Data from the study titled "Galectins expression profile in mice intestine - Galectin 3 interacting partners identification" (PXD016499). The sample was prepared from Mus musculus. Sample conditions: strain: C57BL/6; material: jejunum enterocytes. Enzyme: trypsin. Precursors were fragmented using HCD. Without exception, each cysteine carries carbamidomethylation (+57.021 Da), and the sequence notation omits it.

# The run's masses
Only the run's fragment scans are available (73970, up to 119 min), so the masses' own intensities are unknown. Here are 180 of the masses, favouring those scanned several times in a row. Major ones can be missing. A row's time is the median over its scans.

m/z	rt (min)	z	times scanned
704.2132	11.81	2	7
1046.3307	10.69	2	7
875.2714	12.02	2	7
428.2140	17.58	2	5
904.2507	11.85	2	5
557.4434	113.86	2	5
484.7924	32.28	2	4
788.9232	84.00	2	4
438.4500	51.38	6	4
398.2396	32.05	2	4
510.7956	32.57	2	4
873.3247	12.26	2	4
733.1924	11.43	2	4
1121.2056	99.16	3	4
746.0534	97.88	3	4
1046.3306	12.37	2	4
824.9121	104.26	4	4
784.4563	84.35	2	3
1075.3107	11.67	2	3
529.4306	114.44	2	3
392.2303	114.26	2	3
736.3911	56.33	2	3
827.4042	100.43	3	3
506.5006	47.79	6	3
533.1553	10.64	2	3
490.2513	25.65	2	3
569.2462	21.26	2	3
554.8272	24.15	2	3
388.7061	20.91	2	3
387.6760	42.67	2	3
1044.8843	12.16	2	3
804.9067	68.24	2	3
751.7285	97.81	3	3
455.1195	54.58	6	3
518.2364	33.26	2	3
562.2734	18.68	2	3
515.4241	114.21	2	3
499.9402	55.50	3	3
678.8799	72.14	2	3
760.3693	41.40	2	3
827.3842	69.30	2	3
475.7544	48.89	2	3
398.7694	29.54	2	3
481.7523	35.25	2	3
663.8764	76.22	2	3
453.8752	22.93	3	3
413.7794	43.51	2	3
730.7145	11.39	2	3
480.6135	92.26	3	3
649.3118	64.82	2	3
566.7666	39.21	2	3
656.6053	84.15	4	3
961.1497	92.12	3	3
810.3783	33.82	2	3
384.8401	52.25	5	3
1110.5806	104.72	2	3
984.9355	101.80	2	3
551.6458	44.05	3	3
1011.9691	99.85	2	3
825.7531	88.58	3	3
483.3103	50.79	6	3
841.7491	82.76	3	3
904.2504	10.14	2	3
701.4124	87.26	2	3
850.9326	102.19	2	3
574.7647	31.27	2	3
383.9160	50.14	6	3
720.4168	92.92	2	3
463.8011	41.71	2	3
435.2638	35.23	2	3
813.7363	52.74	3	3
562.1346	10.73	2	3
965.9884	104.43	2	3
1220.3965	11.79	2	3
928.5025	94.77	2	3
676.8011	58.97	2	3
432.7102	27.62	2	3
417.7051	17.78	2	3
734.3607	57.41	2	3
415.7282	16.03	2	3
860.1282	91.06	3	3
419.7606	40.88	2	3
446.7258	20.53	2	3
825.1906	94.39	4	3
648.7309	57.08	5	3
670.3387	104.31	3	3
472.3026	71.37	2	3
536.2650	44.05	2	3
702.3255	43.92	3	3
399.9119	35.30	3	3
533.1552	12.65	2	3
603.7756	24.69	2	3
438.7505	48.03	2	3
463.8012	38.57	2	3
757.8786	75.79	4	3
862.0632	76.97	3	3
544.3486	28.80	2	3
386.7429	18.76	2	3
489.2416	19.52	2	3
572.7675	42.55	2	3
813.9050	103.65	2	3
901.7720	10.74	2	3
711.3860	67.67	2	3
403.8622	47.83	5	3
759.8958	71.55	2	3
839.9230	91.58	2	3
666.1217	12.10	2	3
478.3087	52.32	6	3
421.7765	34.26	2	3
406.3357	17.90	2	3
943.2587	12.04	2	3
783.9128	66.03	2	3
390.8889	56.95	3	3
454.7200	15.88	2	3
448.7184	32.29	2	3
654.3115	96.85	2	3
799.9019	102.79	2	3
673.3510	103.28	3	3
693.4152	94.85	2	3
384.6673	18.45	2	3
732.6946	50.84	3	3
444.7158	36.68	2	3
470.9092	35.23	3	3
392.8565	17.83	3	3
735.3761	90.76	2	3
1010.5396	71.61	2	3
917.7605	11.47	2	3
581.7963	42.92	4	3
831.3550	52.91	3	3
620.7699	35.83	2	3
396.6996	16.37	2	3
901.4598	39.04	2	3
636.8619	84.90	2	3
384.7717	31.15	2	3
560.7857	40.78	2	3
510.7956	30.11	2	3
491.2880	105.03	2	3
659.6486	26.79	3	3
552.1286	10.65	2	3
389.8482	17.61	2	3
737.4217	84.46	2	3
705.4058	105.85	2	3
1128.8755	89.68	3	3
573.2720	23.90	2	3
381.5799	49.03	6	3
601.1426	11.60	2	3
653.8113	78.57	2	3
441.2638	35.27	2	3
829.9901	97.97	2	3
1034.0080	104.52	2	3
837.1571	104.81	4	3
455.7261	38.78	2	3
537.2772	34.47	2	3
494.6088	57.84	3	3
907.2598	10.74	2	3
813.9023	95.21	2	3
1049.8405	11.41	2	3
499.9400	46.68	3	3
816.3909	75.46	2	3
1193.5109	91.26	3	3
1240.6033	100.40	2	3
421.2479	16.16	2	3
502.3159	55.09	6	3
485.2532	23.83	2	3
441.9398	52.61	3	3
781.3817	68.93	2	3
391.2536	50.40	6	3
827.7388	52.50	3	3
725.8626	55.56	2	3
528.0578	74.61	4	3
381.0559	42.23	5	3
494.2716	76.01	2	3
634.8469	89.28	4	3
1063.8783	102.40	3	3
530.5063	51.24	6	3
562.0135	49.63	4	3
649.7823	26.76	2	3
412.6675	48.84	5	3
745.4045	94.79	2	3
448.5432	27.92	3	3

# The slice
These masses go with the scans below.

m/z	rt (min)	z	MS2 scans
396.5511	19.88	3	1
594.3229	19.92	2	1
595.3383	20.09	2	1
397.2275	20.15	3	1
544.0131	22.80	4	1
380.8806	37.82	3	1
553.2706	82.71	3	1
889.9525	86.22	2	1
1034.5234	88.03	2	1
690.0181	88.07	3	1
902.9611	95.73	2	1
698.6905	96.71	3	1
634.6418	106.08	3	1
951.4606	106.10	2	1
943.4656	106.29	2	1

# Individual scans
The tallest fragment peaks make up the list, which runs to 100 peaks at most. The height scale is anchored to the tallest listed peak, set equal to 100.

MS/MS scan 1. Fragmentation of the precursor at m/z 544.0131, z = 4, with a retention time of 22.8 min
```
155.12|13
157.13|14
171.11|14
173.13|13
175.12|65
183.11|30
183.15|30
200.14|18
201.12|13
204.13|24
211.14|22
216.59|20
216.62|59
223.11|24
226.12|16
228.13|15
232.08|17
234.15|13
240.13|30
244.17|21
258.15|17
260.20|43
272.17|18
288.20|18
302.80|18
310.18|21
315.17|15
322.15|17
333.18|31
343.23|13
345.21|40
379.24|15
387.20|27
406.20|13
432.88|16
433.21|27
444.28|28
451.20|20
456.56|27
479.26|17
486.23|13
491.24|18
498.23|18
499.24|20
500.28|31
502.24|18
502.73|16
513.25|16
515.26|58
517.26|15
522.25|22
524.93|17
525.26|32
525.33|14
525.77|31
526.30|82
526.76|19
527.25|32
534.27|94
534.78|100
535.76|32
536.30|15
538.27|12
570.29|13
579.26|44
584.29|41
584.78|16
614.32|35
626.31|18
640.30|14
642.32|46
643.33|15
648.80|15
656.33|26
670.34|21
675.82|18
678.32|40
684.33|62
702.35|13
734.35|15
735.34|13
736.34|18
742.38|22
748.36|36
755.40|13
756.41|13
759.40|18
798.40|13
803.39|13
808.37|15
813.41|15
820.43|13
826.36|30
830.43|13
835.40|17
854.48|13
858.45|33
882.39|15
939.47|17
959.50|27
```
Suggested sequence: KALDEETRSHEAQVQEM(+15.99)R
Estimated probability: 0.99
Peak assignments:
ion	m/z
y1	175.12
b2-NH3	183.11
b2	200.14
b8³⁺	315.17
y2	322.15
y3-CH4SO	387.20
b11³⁺	432.88
y3	451.20
b12³⁺	456.56
b13³⁺	499.24
y4-CH4SO	515.26
y4	579.26
b10²⁺	584.29
b11-NH3²⁺	640.30
b12-NH3²⁺	675.82
y5	678.32
b12²⁺	684.33
y12-H2O²⁺	735.34
y6-CH4SO	742.38
b13²⁺	748.36

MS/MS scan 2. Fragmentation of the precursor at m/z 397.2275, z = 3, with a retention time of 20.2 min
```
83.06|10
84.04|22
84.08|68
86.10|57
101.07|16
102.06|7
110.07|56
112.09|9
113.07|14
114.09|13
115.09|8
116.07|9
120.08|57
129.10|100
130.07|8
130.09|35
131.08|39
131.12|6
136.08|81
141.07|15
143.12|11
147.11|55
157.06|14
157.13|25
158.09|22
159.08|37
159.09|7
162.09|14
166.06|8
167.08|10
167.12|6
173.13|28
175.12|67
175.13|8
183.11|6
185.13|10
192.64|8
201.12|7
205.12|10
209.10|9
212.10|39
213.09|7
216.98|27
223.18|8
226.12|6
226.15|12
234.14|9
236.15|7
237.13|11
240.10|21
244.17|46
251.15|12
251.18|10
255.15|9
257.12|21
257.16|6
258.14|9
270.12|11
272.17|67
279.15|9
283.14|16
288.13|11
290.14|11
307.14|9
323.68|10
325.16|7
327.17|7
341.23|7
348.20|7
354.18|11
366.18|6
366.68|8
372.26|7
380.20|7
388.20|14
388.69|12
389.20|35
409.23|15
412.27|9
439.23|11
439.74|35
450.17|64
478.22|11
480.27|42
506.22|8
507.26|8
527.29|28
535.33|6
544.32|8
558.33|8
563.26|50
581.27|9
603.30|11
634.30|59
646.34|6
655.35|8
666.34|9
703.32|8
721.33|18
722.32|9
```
Suggested sequence: LRAADQYKPK
Estimated probability: 0.98
Peak assignments:
ion	m/z
Imm-Q-NH3	84.04
Imm-K-NH3	84.08
Imm-L/I	86.10
Imm-Q	101.07
Imm-R-NH3	112.09
y1-H2O	129.10
y1-NH3	130.09
Imm-Y	136.08
y1	147.11
y2-H2O	226.15
y2	244.17
b5-H2O²⁺	255.15
y5-NH3²⁺	323.68
b3	341.23
y3	372.26
b4	412.27
b5	527.29
y4	535.33
b6	655.35

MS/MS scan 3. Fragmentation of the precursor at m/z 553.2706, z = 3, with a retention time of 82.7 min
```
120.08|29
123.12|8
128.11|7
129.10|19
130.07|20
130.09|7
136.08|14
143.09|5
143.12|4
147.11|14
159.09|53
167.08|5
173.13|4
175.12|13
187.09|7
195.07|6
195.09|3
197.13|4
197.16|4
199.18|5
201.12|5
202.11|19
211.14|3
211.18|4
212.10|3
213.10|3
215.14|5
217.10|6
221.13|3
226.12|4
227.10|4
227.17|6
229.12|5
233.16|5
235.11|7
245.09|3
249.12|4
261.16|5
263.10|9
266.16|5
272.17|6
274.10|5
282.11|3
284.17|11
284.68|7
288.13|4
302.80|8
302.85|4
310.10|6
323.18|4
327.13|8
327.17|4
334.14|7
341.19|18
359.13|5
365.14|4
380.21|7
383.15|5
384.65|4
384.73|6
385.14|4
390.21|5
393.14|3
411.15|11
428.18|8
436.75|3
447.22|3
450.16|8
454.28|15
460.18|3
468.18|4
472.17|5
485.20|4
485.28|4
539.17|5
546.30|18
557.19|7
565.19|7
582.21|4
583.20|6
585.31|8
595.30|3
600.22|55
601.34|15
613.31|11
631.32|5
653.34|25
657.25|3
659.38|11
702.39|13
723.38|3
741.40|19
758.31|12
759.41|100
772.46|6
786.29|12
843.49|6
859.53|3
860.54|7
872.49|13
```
Suggested sequence: (+26.02)-QGDTGDWIGTFLGHK
Estimated probability: 0.85
Peak assignments:
ion	m/z
Imm-F	120.08
y1-H2O	129.10
y1-NH3	130.09
y1	147.11
Imm-W	159.09
b2-NH3	195.07
b2	212.10
int. TF-CO	221.13
int. FL-CO	233.16
int. TF	249.12
int. FL	261.16
y2-H2O	266.16
int. GDT	274.10
y2	284.17
b3-NH3	310.10
y3-H2O	323.18
b3	327.13
y3	341.19
int. GDW	359.13
y7²⁺	380.21
b4-NH3	411.15
b4	428.18
y8²⁺	436.75
y4	454.28
int. TGDW	460.18
b5-NH3	468.18
b5	485.20
b6-H2O	582.21
b6-NH3	583.20
b6	600.22
y5	601.34
y6	702.39
y7-H2O	741.40
a7	758.31
y7	759.41
b7	786.29
y8	872.49

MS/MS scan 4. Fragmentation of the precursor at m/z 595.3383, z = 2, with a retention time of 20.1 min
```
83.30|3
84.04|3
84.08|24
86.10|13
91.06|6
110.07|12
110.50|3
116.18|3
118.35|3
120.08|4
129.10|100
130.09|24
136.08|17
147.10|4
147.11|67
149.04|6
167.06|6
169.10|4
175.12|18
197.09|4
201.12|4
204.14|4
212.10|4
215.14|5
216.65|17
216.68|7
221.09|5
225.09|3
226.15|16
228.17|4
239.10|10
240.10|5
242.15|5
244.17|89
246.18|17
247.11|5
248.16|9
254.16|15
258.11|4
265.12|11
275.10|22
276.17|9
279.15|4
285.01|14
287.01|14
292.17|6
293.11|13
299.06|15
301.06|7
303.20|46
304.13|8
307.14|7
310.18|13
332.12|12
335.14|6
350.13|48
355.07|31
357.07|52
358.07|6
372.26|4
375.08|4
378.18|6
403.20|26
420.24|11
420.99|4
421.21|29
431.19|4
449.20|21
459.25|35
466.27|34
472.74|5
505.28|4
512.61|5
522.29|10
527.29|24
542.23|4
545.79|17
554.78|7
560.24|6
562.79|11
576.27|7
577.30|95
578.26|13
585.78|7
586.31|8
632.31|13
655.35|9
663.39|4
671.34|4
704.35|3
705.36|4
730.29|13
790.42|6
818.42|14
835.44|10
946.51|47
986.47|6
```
Same neutral mass as scan 2, at another charge and at about the same time. Shared peaks include that scan's b5, b6, y1, y2 and y3.
Suggested sequence: LRAADQYKPK
Estimated probability: 0.95
Peak assignments:
ion	m/z
Imm-Q-NH3	84.04
Imm-K-NH3	84.08
Imm-L/I	86.10
y1-H2O	129.10
y1-NH3	130.09
Imm-Y	136.08
y1	147.11
y2-H2O	226.15
y2	244.17
int. AAD	258.11
y3	372.26
b9²⁺	522.29
b5	527.29
b6	655.35
y5	663.39
a7	790.42
b7	818.42
b8	946.51

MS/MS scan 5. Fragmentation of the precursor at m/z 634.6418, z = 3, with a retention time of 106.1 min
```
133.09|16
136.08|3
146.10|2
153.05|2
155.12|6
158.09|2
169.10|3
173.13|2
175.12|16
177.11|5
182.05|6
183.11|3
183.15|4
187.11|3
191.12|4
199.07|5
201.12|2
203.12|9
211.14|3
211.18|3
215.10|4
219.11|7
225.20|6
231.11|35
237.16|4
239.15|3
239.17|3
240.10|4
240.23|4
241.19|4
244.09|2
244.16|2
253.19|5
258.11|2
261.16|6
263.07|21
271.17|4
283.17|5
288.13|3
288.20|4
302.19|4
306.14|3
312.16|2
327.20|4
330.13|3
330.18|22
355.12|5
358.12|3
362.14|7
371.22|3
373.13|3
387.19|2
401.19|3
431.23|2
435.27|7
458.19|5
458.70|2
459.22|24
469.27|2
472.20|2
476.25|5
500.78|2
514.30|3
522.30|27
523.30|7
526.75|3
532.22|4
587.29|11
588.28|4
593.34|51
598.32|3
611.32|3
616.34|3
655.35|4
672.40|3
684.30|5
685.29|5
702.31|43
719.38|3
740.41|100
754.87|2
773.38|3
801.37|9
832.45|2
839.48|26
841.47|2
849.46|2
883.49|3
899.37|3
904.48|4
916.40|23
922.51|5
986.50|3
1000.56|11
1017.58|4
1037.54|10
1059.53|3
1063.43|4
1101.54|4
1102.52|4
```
Suggested sequence: (+26.02)-FGVEQDVDM(+15.99)VFASFIR
Estimated probability: 0.85
Peak assignments:
ion	m/z
a1	146.10
y1-NH3	158.09
y1	175.12
int. DV-CO	187.11
int. FA-CO	191.12
a2	203.12
int. DV	215.10
int. FA	219.11
b2	231.11
int. EQ-H2O	240.10
int. QD	244.09
int. EQ	258.11
int. FI	261.16
int. DM(+15.99)	263.07
y2-NH3	271.17
int. FAS-H2O	288.13
y2	288.20
a3	302.19
int. FAS	306.14
int. DVD	330.13
b3	330.18
int. EQD-H2O	355.12
int. VDM(+15.99)	362.14
int. EQD	373.13
a4	431.23
y3	435.27
int. QDVD	458.19
b4	459.22
int. VEQD	472.20
y4	522.30
y5	593.34
b6-H2O	684.30
b6-NH3	685.29
b6	702.31
y6	740.41
a7	773.38
b7	801.37
y7	839.48
b8-NH3	899.37
b8	916.40
y8-CH4SO	922.51
y9-CH4SO	1037.54
b9	1063.43
y9	1101.54

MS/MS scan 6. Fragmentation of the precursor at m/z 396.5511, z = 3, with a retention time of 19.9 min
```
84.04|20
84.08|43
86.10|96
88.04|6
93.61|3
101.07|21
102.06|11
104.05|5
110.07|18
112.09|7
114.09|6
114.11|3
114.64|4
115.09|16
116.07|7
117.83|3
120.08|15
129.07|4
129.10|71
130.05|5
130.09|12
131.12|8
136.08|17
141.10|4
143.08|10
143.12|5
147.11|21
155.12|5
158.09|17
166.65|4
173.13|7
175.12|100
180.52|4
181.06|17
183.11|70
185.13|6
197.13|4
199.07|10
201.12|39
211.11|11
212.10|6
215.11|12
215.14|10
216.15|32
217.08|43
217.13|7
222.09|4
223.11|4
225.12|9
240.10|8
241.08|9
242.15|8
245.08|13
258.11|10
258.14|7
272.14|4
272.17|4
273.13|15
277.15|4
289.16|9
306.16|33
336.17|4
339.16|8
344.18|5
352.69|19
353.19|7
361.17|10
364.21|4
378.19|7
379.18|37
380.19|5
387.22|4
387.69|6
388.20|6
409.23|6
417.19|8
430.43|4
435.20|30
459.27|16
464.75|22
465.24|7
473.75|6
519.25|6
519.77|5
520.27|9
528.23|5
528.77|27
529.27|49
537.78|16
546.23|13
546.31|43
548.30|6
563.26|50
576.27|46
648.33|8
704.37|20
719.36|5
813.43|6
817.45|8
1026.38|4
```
Suggested sequence: IQELKGSQER
Estimated probability: 0.99
Peak assignments:
ion	m/z
Imm-E-H2O	84.04
Imm-K-NH3	84.08
Imm-L/I	86.10
Imm-Q	101.07
Imm-E	102.06
Imm-R-NH3	112.09
y1-NH3	158.09
y1	175.12
b2-NH3	225.12
b2	242.15
y6-NH3²⁺	344.18
y6²⁺	352.69
b3-H2O	353.19
y7²⁺	409.23
y8-H2O²⁺	464.75
y8-NH3²⁺	465.24
y8²⁺	473.75
y4	519.25
y9-H2O²⁺	528.77
y9-NH3²⁺	529.27
y9²⁺	537.78
y5	576.27
y6	704.37
y7	817.45

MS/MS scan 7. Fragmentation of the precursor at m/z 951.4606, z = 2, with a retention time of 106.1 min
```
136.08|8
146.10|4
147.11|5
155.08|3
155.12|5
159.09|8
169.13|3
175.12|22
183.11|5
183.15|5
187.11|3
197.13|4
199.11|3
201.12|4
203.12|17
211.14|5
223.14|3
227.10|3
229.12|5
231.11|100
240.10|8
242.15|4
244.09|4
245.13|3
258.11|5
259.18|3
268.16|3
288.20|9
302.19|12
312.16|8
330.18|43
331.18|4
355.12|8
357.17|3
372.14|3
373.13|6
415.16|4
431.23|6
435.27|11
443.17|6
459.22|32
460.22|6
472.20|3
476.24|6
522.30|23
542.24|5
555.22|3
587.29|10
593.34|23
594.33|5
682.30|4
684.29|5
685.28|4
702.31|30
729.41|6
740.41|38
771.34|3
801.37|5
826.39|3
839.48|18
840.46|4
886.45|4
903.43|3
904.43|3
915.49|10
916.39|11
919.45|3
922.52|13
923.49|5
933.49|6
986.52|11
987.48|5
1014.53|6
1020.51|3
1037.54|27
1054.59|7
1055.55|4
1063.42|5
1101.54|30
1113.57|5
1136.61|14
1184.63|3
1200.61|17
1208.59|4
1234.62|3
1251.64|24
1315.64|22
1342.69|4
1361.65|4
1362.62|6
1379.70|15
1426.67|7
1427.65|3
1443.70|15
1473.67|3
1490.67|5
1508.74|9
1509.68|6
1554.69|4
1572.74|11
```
Same neutral mass as scan 5, at another charge and at about the same time. The peaks in common include that scan's y1, y2, y3, y4, y5, y6, y7 and y9.
Suggested sequence: (+26.02)-FGVEQDVDM(+15.99)VFASFIR
Estimated probability: 0.90
Peak assignments:
ion	m/z
a1	146.10
y1	175.12
a2	203.12
int. VE	229.12
b2	231.11
int. EQ	258.11
y2	288.20
a3	302.19
b3	330.18
int. VEQ	357.17
a4	431.23
y3	435.27
b4	459.22
int. VEQD	472.20
y4	522.30
b5	587.29
y5	593.34
b6-NH3	685.28
b6	702.31
y6	740.41
y7	839.48
y8-CH4SO	922.52
y8	986.52
y9-CH4SO	1037.54
y9	1101.54
y10-CH4SO	1136.61
y10	1200.61
y11-CH4SO	1251.64
y11	1315.64
y12-CH4SO	1379.70
y12-NH3	1426.67
y12	1443.70
y13-CH4SO	1508.74
y13	1572.74

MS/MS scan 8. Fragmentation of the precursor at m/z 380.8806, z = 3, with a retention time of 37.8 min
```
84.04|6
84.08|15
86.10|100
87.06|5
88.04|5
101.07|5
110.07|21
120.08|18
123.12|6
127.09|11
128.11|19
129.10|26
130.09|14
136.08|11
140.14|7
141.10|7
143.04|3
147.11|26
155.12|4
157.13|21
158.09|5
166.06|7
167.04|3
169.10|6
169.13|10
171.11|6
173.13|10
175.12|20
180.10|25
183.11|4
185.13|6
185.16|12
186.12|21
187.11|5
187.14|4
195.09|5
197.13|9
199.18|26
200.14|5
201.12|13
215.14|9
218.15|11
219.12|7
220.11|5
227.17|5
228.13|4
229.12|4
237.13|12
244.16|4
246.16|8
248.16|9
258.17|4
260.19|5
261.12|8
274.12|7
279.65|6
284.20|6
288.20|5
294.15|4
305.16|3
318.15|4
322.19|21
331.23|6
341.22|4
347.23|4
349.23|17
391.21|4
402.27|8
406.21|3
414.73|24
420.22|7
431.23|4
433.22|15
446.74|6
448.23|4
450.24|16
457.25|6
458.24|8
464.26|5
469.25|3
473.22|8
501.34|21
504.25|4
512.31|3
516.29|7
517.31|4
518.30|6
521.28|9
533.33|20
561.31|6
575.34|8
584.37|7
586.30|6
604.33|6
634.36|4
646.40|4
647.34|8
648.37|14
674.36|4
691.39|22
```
Suggested sequence: NVVHGLAQFR
Estimated probability: 0.99
Peak assignments:
ion	m/z
Imm-Q-NH3	84.04
Imm-L/I	86.10
a1	87.06
Imm-Q	101.07
Imm-H	110.07
Imm-F	120.08
y1-NH3	158.09
y1	175.12
a2	186.12
int. VHG	294.15
y2-NH3	305.16
y2	322.19
y7-NH3²⁺	406.21
y7²⁺	414.73
b4-NH3	433.22
b4	450.24
y8²⁺	464.26
y4-NH3	504.25
y4	521.28
y5	634.36
b7-NH3	674.36
b7	691.39
Probably mixed in: LM(+15.99)VALAK (2+), giving y1 147.11, y2 218.15, b2 261.12, y3 331.23, b4 431.23, y5 501.34, y6 648.37

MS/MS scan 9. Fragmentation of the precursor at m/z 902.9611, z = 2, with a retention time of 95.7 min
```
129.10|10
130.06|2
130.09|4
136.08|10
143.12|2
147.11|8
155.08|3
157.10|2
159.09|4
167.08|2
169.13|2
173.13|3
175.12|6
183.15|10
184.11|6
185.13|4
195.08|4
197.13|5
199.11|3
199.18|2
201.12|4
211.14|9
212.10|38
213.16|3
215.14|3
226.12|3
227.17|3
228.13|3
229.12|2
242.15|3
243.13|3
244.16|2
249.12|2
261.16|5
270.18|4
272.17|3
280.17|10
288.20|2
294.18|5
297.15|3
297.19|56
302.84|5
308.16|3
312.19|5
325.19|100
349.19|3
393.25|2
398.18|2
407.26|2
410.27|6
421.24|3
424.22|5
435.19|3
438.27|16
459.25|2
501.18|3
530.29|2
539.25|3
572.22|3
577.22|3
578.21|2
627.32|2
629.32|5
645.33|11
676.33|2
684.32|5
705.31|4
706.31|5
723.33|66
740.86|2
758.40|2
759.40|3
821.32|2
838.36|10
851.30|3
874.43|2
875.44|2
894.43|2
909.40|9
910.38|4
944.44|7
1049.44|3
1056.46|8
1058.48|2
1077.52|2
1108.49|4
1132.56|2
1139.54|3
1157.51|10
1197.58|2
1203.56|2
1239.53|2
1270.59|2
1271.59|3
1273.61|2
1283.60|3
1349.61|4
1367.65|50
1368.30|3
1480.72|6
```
Suggested sequence: (+26.02)-QGLLPLTFADPSDYNK
Estimated probability: 0.90
Peak assignments:
ion	m/z
y1-H2O	129.10
y1-NH3	130.09
Imm-Y	136.08
y1	147.11
b1	155.08
int. LP-CO	183.15
a2	184.11
b2-NH3	195.08
int. LT-H2O	197.13
int. LL-CO	199.18
int. LP	211.14
b2	212.10
int. LT	215.14
int. LL	227.17
int. TF	249.12
y2	261.16
int. PLT-H2O	294.18
a3	297.19
b3-NH3	308.16
int. PLT	312.19
b3	325.19
a4	410.27
b4-NH3	421.24
y3	424.22
int. TFAD	435.19
b4	438.27
int. PLTFA	530.29
y4	539.25
int. PSDYN	577.22
int. PLTFAD	645.33
y12²⁺	684.32
y6-H2O	705.31
y6-NH3	706.31
y6	723.33
y13²⁺	740.86
y7-NH3	821.32
y7	838.36
y8	909.40
y9	1056.46
y10	1157.51
y11	1270.59
y11+i	1271.59
y12-H2O	1349.61
y12	1367.65
y13	1480.72

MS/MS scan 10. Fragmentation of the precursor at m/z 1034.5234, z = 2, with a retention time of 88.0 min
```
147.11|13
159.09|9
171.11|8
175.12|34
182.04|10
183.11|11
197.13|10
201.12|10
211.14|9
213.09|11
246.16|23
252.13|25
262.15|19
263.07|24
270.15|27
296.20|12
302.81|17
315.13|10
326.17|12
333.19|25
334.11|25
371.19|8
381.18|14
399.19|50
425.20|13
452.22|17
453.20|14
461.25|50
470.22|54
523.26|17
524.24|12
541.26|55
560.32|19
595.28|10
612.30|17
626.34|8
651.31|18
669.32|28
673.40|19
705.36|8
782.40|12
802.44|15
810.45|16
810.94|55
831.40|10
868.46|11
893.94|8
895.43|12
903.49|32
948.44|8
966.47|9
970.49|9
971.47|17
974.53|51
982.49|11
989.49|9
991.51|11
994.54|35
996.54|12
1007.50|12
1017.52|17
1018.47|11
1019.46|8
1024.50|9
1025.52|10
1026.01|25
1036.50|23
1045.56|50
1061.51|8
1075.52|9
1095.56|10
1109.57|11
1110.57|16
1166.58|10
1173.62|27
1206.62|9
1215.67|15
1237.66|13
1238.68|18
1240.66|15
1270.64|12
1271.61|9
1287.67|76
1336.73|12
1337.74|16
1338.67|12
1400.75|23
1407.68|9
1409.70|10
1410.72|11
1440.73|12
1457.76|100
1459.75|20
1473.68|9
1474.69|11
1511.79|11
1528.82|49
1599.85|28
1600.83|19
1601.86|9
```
Suggested sequence: EGFDPSVVKDPLFYLDAR
Estimated probability: 0.90
Peak assignments:
ion	m/z
y1	175.12
y2	246.16
y14²⁺	810.45
b8	831.40
y8	994.54
parent-H2O²⁺	1025.52
parent-NH3²⁺	1026.01
y9	1109.57
y10	1237.66
y11	1336.73
y11+i	1337.74
y14-H2O	1601.86

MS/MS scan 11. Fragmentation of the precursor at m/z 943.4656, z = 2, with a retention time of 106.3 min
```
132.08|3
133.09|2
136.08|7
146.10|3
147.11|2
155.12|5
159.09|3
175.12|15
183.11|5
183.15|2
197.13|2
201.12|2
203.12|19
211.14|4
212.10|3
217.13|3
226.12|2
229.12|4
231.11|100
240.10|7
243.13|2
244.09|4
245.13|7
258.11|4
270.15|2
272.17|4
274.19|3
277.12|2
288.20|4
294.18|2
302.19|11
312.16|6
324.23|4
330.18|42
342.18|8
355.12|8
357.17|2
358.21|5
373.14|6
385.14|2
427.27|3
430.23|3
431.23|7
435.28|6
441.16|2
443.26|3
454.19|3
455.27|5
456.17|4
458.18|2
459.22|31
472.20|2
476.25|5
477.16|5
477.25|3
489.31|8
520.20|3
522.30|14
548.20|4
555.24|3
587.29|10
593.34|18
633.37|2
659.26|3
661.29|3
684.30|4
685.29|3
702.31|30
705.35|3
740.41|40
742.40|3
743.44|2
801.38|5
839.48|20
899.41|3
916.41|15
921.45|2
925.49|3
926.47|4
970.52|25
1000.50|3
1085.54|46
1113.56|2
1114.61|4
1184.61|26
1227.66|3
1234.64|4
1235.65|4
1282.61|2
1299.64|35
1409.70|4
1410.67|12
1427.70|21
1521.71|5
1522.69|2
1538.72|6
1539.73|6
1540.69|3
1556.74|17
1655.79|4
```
Against scan 5, this peptide measures about 15.99 Da lighter. The peaks in common include scan 5's b7, b8, y1, y2, y4, y5, y6 and y7. Shifted by that mass: that scan's y9 to 1085.54.
Suggested sequence: (+26.02)-FGVEQDVDMVFASFIR
Estimated probability: 0.90
Peak assignments:
ion	m/z
a1	146.10
y1	175.12
int. VE-CO	201.12
a2	203.12
int. VE	229.12
b2	231.11
int. EQ-H2O	240.10
int. QD	244.09
int. EQ	258.11
y2	288.20
a3	302.19
b3	330.18
int. EQD-H2O	355.12
int. VEQ	357.17
int. EQD	373.14
a4	431.23
b4	459.22
int. VEQD	472.20
y8-NH3²⁺	477.25
y4	522.30
b5	587.29
y5	593.34
b6-H2O	684.30
b6-NH3	685.29
b6	702.31
y12-H2O²⁺	705.35
y6	740.41
b7	801.38
y7	839.48
b8	916.41
y8	970.52
y9	1085.54
y10	1184.61
y11-NH3	1282.61
y11	1299.64
y12-H2O	1409.70
y12-NH3	1410.67
y12	1427.70
y13-H2O	1538.72
y13-NH3	1539.73
y13	1556.74

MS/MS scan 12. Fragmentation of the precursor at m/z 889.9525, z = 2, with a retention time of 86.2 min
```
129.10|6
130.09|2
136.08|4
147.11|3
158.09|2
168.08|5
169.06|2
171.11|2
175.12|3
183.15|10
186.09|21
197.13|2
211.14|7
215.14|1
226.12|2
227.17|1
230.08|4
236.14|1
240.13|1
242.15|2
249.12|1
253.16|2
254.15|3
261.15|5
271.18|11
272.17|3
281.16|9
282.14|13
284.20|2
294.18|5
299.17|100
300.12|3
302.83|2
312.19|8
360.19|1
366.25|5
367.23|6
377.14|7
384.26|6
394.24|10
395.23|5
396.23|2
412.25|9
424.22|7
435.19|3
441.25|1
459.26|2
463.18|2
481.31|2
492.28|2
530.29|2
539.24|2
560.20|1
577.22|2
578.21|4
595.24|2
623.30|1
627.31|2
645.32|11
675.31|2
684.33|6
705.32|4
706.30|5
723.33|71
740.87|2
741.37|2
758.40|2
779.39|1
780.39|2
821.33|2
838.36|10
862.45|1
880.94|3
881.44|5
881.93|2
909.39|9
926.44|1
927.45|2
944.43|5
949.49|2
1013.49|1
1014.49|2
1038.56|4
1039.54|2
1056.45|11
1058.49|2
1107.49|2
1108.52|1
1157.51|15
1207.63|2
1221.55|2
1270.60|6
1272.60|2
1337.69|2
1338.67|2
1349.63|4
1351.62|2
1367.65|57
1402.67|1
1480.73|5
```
Relative to scan 9, the neutral mass is about 26.02 Da lighter. The peaks in common include scan 9's y8, y9, y10, y11, y12, y12²⁺, y13 and y13²⁺. Shifted by that mass: that scan's b2 to 186.09, b3 to 299.17, b4 to 412.25.
Suggested sequence: QGLLPLTFADPSDYNK
Estimated probability: 0.99
Peak assignments:
ion	m/z
y1-H2O	129.10
y1-NH3	130.09
Imm-Y	136.08
y1	147.11
a2	158.09
b2-H2O	168.08
b2-NH3	169.06
int. GL	171.11
int. LP-CO	183.15
b2	186.09
int. LT-H2O	197.13
int. LP	211.14
int. LT	215.14
int. LL	227.17
int. TF	249.12
y2	261.15
a3	271.18
b3-H2O	281.16
b3-NH3	282.14
int. GLL	284.20
int. PLT-H2O	294.18
b3	299.17
int. DPS	300.12
int. PLT	312.19
a4	384.26
b4-H2O	394.24
b4-NH3	395.23
b4	412.25
y3	424.22
int. TFAD	435.19
int. PLTF	459.26
int. PSDY	463.18
b5-NH3	492.28
int. PLTFA	530.29
y4	539.24
int. PSDYN	577.22
int. PLTFAD	645.32
y12²⁺	684.33
y6-H2O	705.32
y6-NH3	706.30
y6	723.33
y13²⁺	740.87
y13²⁺+i	741.37
y7-NH3	821.33
y7	838.36
parent-H2O²⁺	880.94
parent-NH3²⁺	881.44
y8	909.39
b10-H2O	1038.56
b10-NH3	1039.54
y9	1056.45
y10	1157.51
y11	1270.60
b13-NH3	1338.67
y12-H2O	1349.63
y12	1367.65
y13	1480.73
Probably mixed in: NDFMGSLSFGVSELM(+15.99)K (2+), giving b2 230.08, b3 377.14, y5 623.30, y7 779.39, y9 1013.49

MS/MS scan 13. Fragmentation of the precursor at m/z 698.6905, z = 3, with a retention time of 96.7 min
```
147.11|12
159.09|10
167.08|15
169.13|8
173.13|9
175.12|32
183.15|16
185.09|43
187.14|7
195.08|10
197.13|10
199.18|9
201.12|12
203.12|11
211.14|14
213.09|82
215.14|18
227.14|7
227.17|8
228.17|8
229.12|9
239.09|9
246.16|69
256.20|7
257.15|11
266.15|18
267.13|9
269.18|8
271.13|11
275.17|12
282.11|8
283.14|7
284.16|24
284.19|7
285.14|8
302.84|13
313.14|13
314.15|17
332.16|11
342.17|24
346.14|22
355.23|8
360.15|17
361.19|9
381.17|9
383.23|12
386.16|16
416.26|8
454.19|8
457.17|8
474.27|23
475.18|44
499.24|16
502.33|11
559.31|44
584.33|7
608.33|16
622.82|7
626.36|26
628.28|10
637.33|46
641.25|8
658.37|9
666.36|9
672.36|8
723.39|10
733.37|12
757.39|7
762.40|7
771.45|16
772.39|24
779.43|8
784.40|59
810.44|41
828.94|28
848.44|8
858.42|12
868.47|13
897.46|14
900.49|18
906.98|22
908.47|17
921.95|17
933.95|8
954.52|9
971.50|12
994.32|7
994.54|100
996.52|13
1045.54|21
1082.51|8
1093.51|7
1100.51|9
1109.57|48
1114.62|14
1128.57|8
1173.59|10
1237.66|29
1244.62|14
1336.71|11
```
Against scan 10, the neutral mass is about 26.02 Da heavier. Recurring here: scan 10's y1, y2, y8, y9, y10 and y14²⁺.
Suggested sequence: (+26.02)-EGFDPSVVKDPLFYLDAR
Estimated probability: 0.90
Peak assignments:
ion	m/z
y1	175.12
int. PL-CO	183.15
a2	185.09
b2-H2O	195.08
int. LD-CO	201.12
int. PL	211.14
b2	213.09
int. VK	228.17
int. LD	229.12
y2	246.16
int. PSV-H2O	266.15
int. PSV	284.16
a3	332.16
b3	360.15
y3	361.19
int. PSVV	383.23
b4-H2O	457.17
y4	474.27
b4	475.18
y5	637.33
b6-H2O	641.25
y6	784.40
y14²⁺	810.44
y8	994.54
b10-H2O	1082.51
b10	1100.51
y9	1109.57
y10	1237.66

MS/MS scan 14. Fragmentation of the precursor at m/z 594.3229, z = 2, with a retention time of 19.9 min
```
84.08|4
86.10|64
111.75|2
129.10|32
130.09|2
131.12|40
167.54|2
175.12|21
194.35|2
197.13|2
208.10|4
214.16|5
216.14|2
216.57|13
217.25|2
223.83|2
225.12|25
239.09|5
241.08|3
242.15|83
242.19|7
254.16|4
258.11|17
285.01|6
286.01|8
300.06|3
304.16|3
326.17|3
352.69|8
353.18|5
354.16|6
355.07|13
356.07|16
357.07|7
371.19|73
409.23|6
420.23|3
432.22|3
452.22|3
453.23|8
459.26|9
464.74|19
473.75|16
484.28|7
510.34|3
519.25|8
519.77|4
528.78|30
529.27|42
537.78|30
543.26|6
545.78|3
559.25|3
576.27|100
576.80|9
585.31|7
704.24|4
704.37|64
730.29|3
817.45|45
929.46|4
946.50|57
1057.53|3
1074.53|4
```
Same neutral mass as scan 6, at another charge and at about the same time. The peaks in common include scan 6's y4, y5, y6, y6²⁺, y7, y7²⁺, y8²⁺ and y9²⁺.
Suggested sequence: IQELKGSQER
Estimated probability: 0.99
Peak assignments:
ion	m/z
Imm-K-NH3	84.08
Imm-L/I	86.10
y1	175.12
a2	214.16
b2-NH3	225.12
b2	242.15
int. LK	242.19
int. QE	258.11
y2	304.16
y6²⁺	352.69
b3-H2O	353.18
b3-NH3	354.16
b3	371.19
y7²⁺	409.23
y3	432.22
y8-H2O²⁺	464.74
y8²⁺	473.75
b4	484.28
y4	519.25
y9-H2O²⁺	528.78
y9-NH3²⁺	529.27
y9²⁺	537.78
y5-NH3	559.25
y5	576.27
parent-H2O²⁺	585.31
y6	704.37
y7	817.45
y8-NH3	929.46
y8	946.50
y9-NH3	1057.53

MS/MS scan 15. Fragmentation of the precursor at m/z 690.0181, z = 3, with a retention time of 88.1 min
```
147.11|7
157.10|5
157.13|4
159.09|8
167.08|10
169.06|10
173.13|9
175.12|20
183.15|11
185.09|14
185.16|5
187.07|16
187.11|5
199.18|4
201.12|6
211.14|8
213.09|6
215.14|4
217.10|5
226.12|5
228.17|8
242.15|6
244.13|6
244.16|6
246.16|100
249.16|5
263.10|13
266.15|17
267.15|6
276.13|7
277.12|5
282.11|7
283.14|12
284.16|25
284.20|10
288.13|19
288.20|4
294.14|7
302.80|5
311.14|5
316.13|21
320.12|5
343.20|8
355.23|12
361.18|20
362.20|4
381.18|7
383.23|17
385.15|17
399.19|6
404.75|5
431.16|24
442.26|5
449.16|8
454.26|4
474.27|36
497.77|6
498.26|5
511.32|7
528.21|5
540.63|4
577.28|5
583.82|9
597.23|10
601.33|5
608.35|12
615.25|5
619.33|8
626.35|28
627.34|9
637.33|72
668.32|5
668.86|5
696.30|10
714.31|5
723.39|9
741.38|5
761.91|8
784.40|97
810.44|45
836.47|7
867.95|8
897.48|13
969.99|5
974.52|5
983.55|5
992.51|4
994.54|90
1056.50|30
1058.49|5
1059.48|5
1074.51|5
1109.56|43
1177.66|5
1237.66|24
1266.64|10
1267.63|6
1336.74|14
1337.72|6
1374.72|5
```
The same neutral mass as scan 10, in a different charge state and at about the same time. Recurring here: that scan's y1, y2, y8, y9, y10, y11 and y14²⁺.
Suggested sequence: EGFDPSVVKDPLFYLDAR
Estimated probability: 0.99
Peak assignments:
ion	m/z
int. PS-CO	157.10
int. PS-H2O	167.08
b2-H2O	169.06
y1	175.12
int. PL-CO	183.15
int. PS	185.09
b2	187.07
int. SV	187.11
int. PL	211.14
int. DP	213.09
int. VK	228.17
int. KD	244.13
y2	246.16
int. FD	263.10
int. PSV-H2O	266.15
int. FY-CO	283.14
int. PSV	284.16
int. FY	311.14
b3-H2O	316.13
int. GFD	320.12
int. VKD	343.20
y3	361.18
int. PSVV	383.23
int. DPSV	399.19
b4-H2O	431.16
int. VVKD	442.26
b4	449.16
int. KDPL	454.26
y4	474.27
y8²⁺	497.77
b5-H2O	528.21
b11-H2O²⁺	577.28
b6-H2O	615.25
y10²⁺	619.33
int. PSVVKD	626.35
y5	637.33
y11²⁺	668.86
b7-H2O	714.31
y13²⁺	761.91
y6	784.40
y14²⁺	810.44
y15²⁺	867.95
y7	897.48
y17²⁺	969.99
y8	994.54
b10-H2O	1056.50
b10	1074.51
y9	1109.56
y10	1237.66
b12-H2O	1266.64
b12-NH3	1267.63
y11	1336.74

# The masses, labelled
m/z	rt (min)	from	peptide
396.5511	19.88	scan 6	IQELKGSQER
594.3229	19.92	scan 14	IQELKGSQER
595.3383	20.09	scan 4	LRAADQYKPK
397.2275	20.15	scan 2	LRAADQYKPK
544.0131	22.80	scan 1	KALDEETRSHEAQVQEM(+15.99)R
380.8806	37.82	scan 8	NVVHGLAQFR
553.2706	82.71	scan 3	(+26.02)-QGDTGDWIGTFLGHK
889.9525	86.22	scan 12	QGLLPLTFADPSDYNK
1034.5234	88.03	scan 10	EGFDPSVVKDPLFYLDAR
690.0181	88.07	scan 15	EGFDPSVVKDPLFYLDAR
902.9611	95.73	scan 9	(+26.02)-QGLLPLTFADPSDYNK
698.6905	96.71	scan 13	(+26.02)-EGFDPSVVKDPLFYLDAR
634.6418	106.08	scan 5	(+26.02)-FGVEQDVDM(+15.99)VFASFIR
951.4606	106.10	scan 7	(+26.02)-FGVEQDVDM(+15.99)VFASFIR
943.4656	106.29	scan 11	(+26.02)-FGVEQDVDMVFASFIR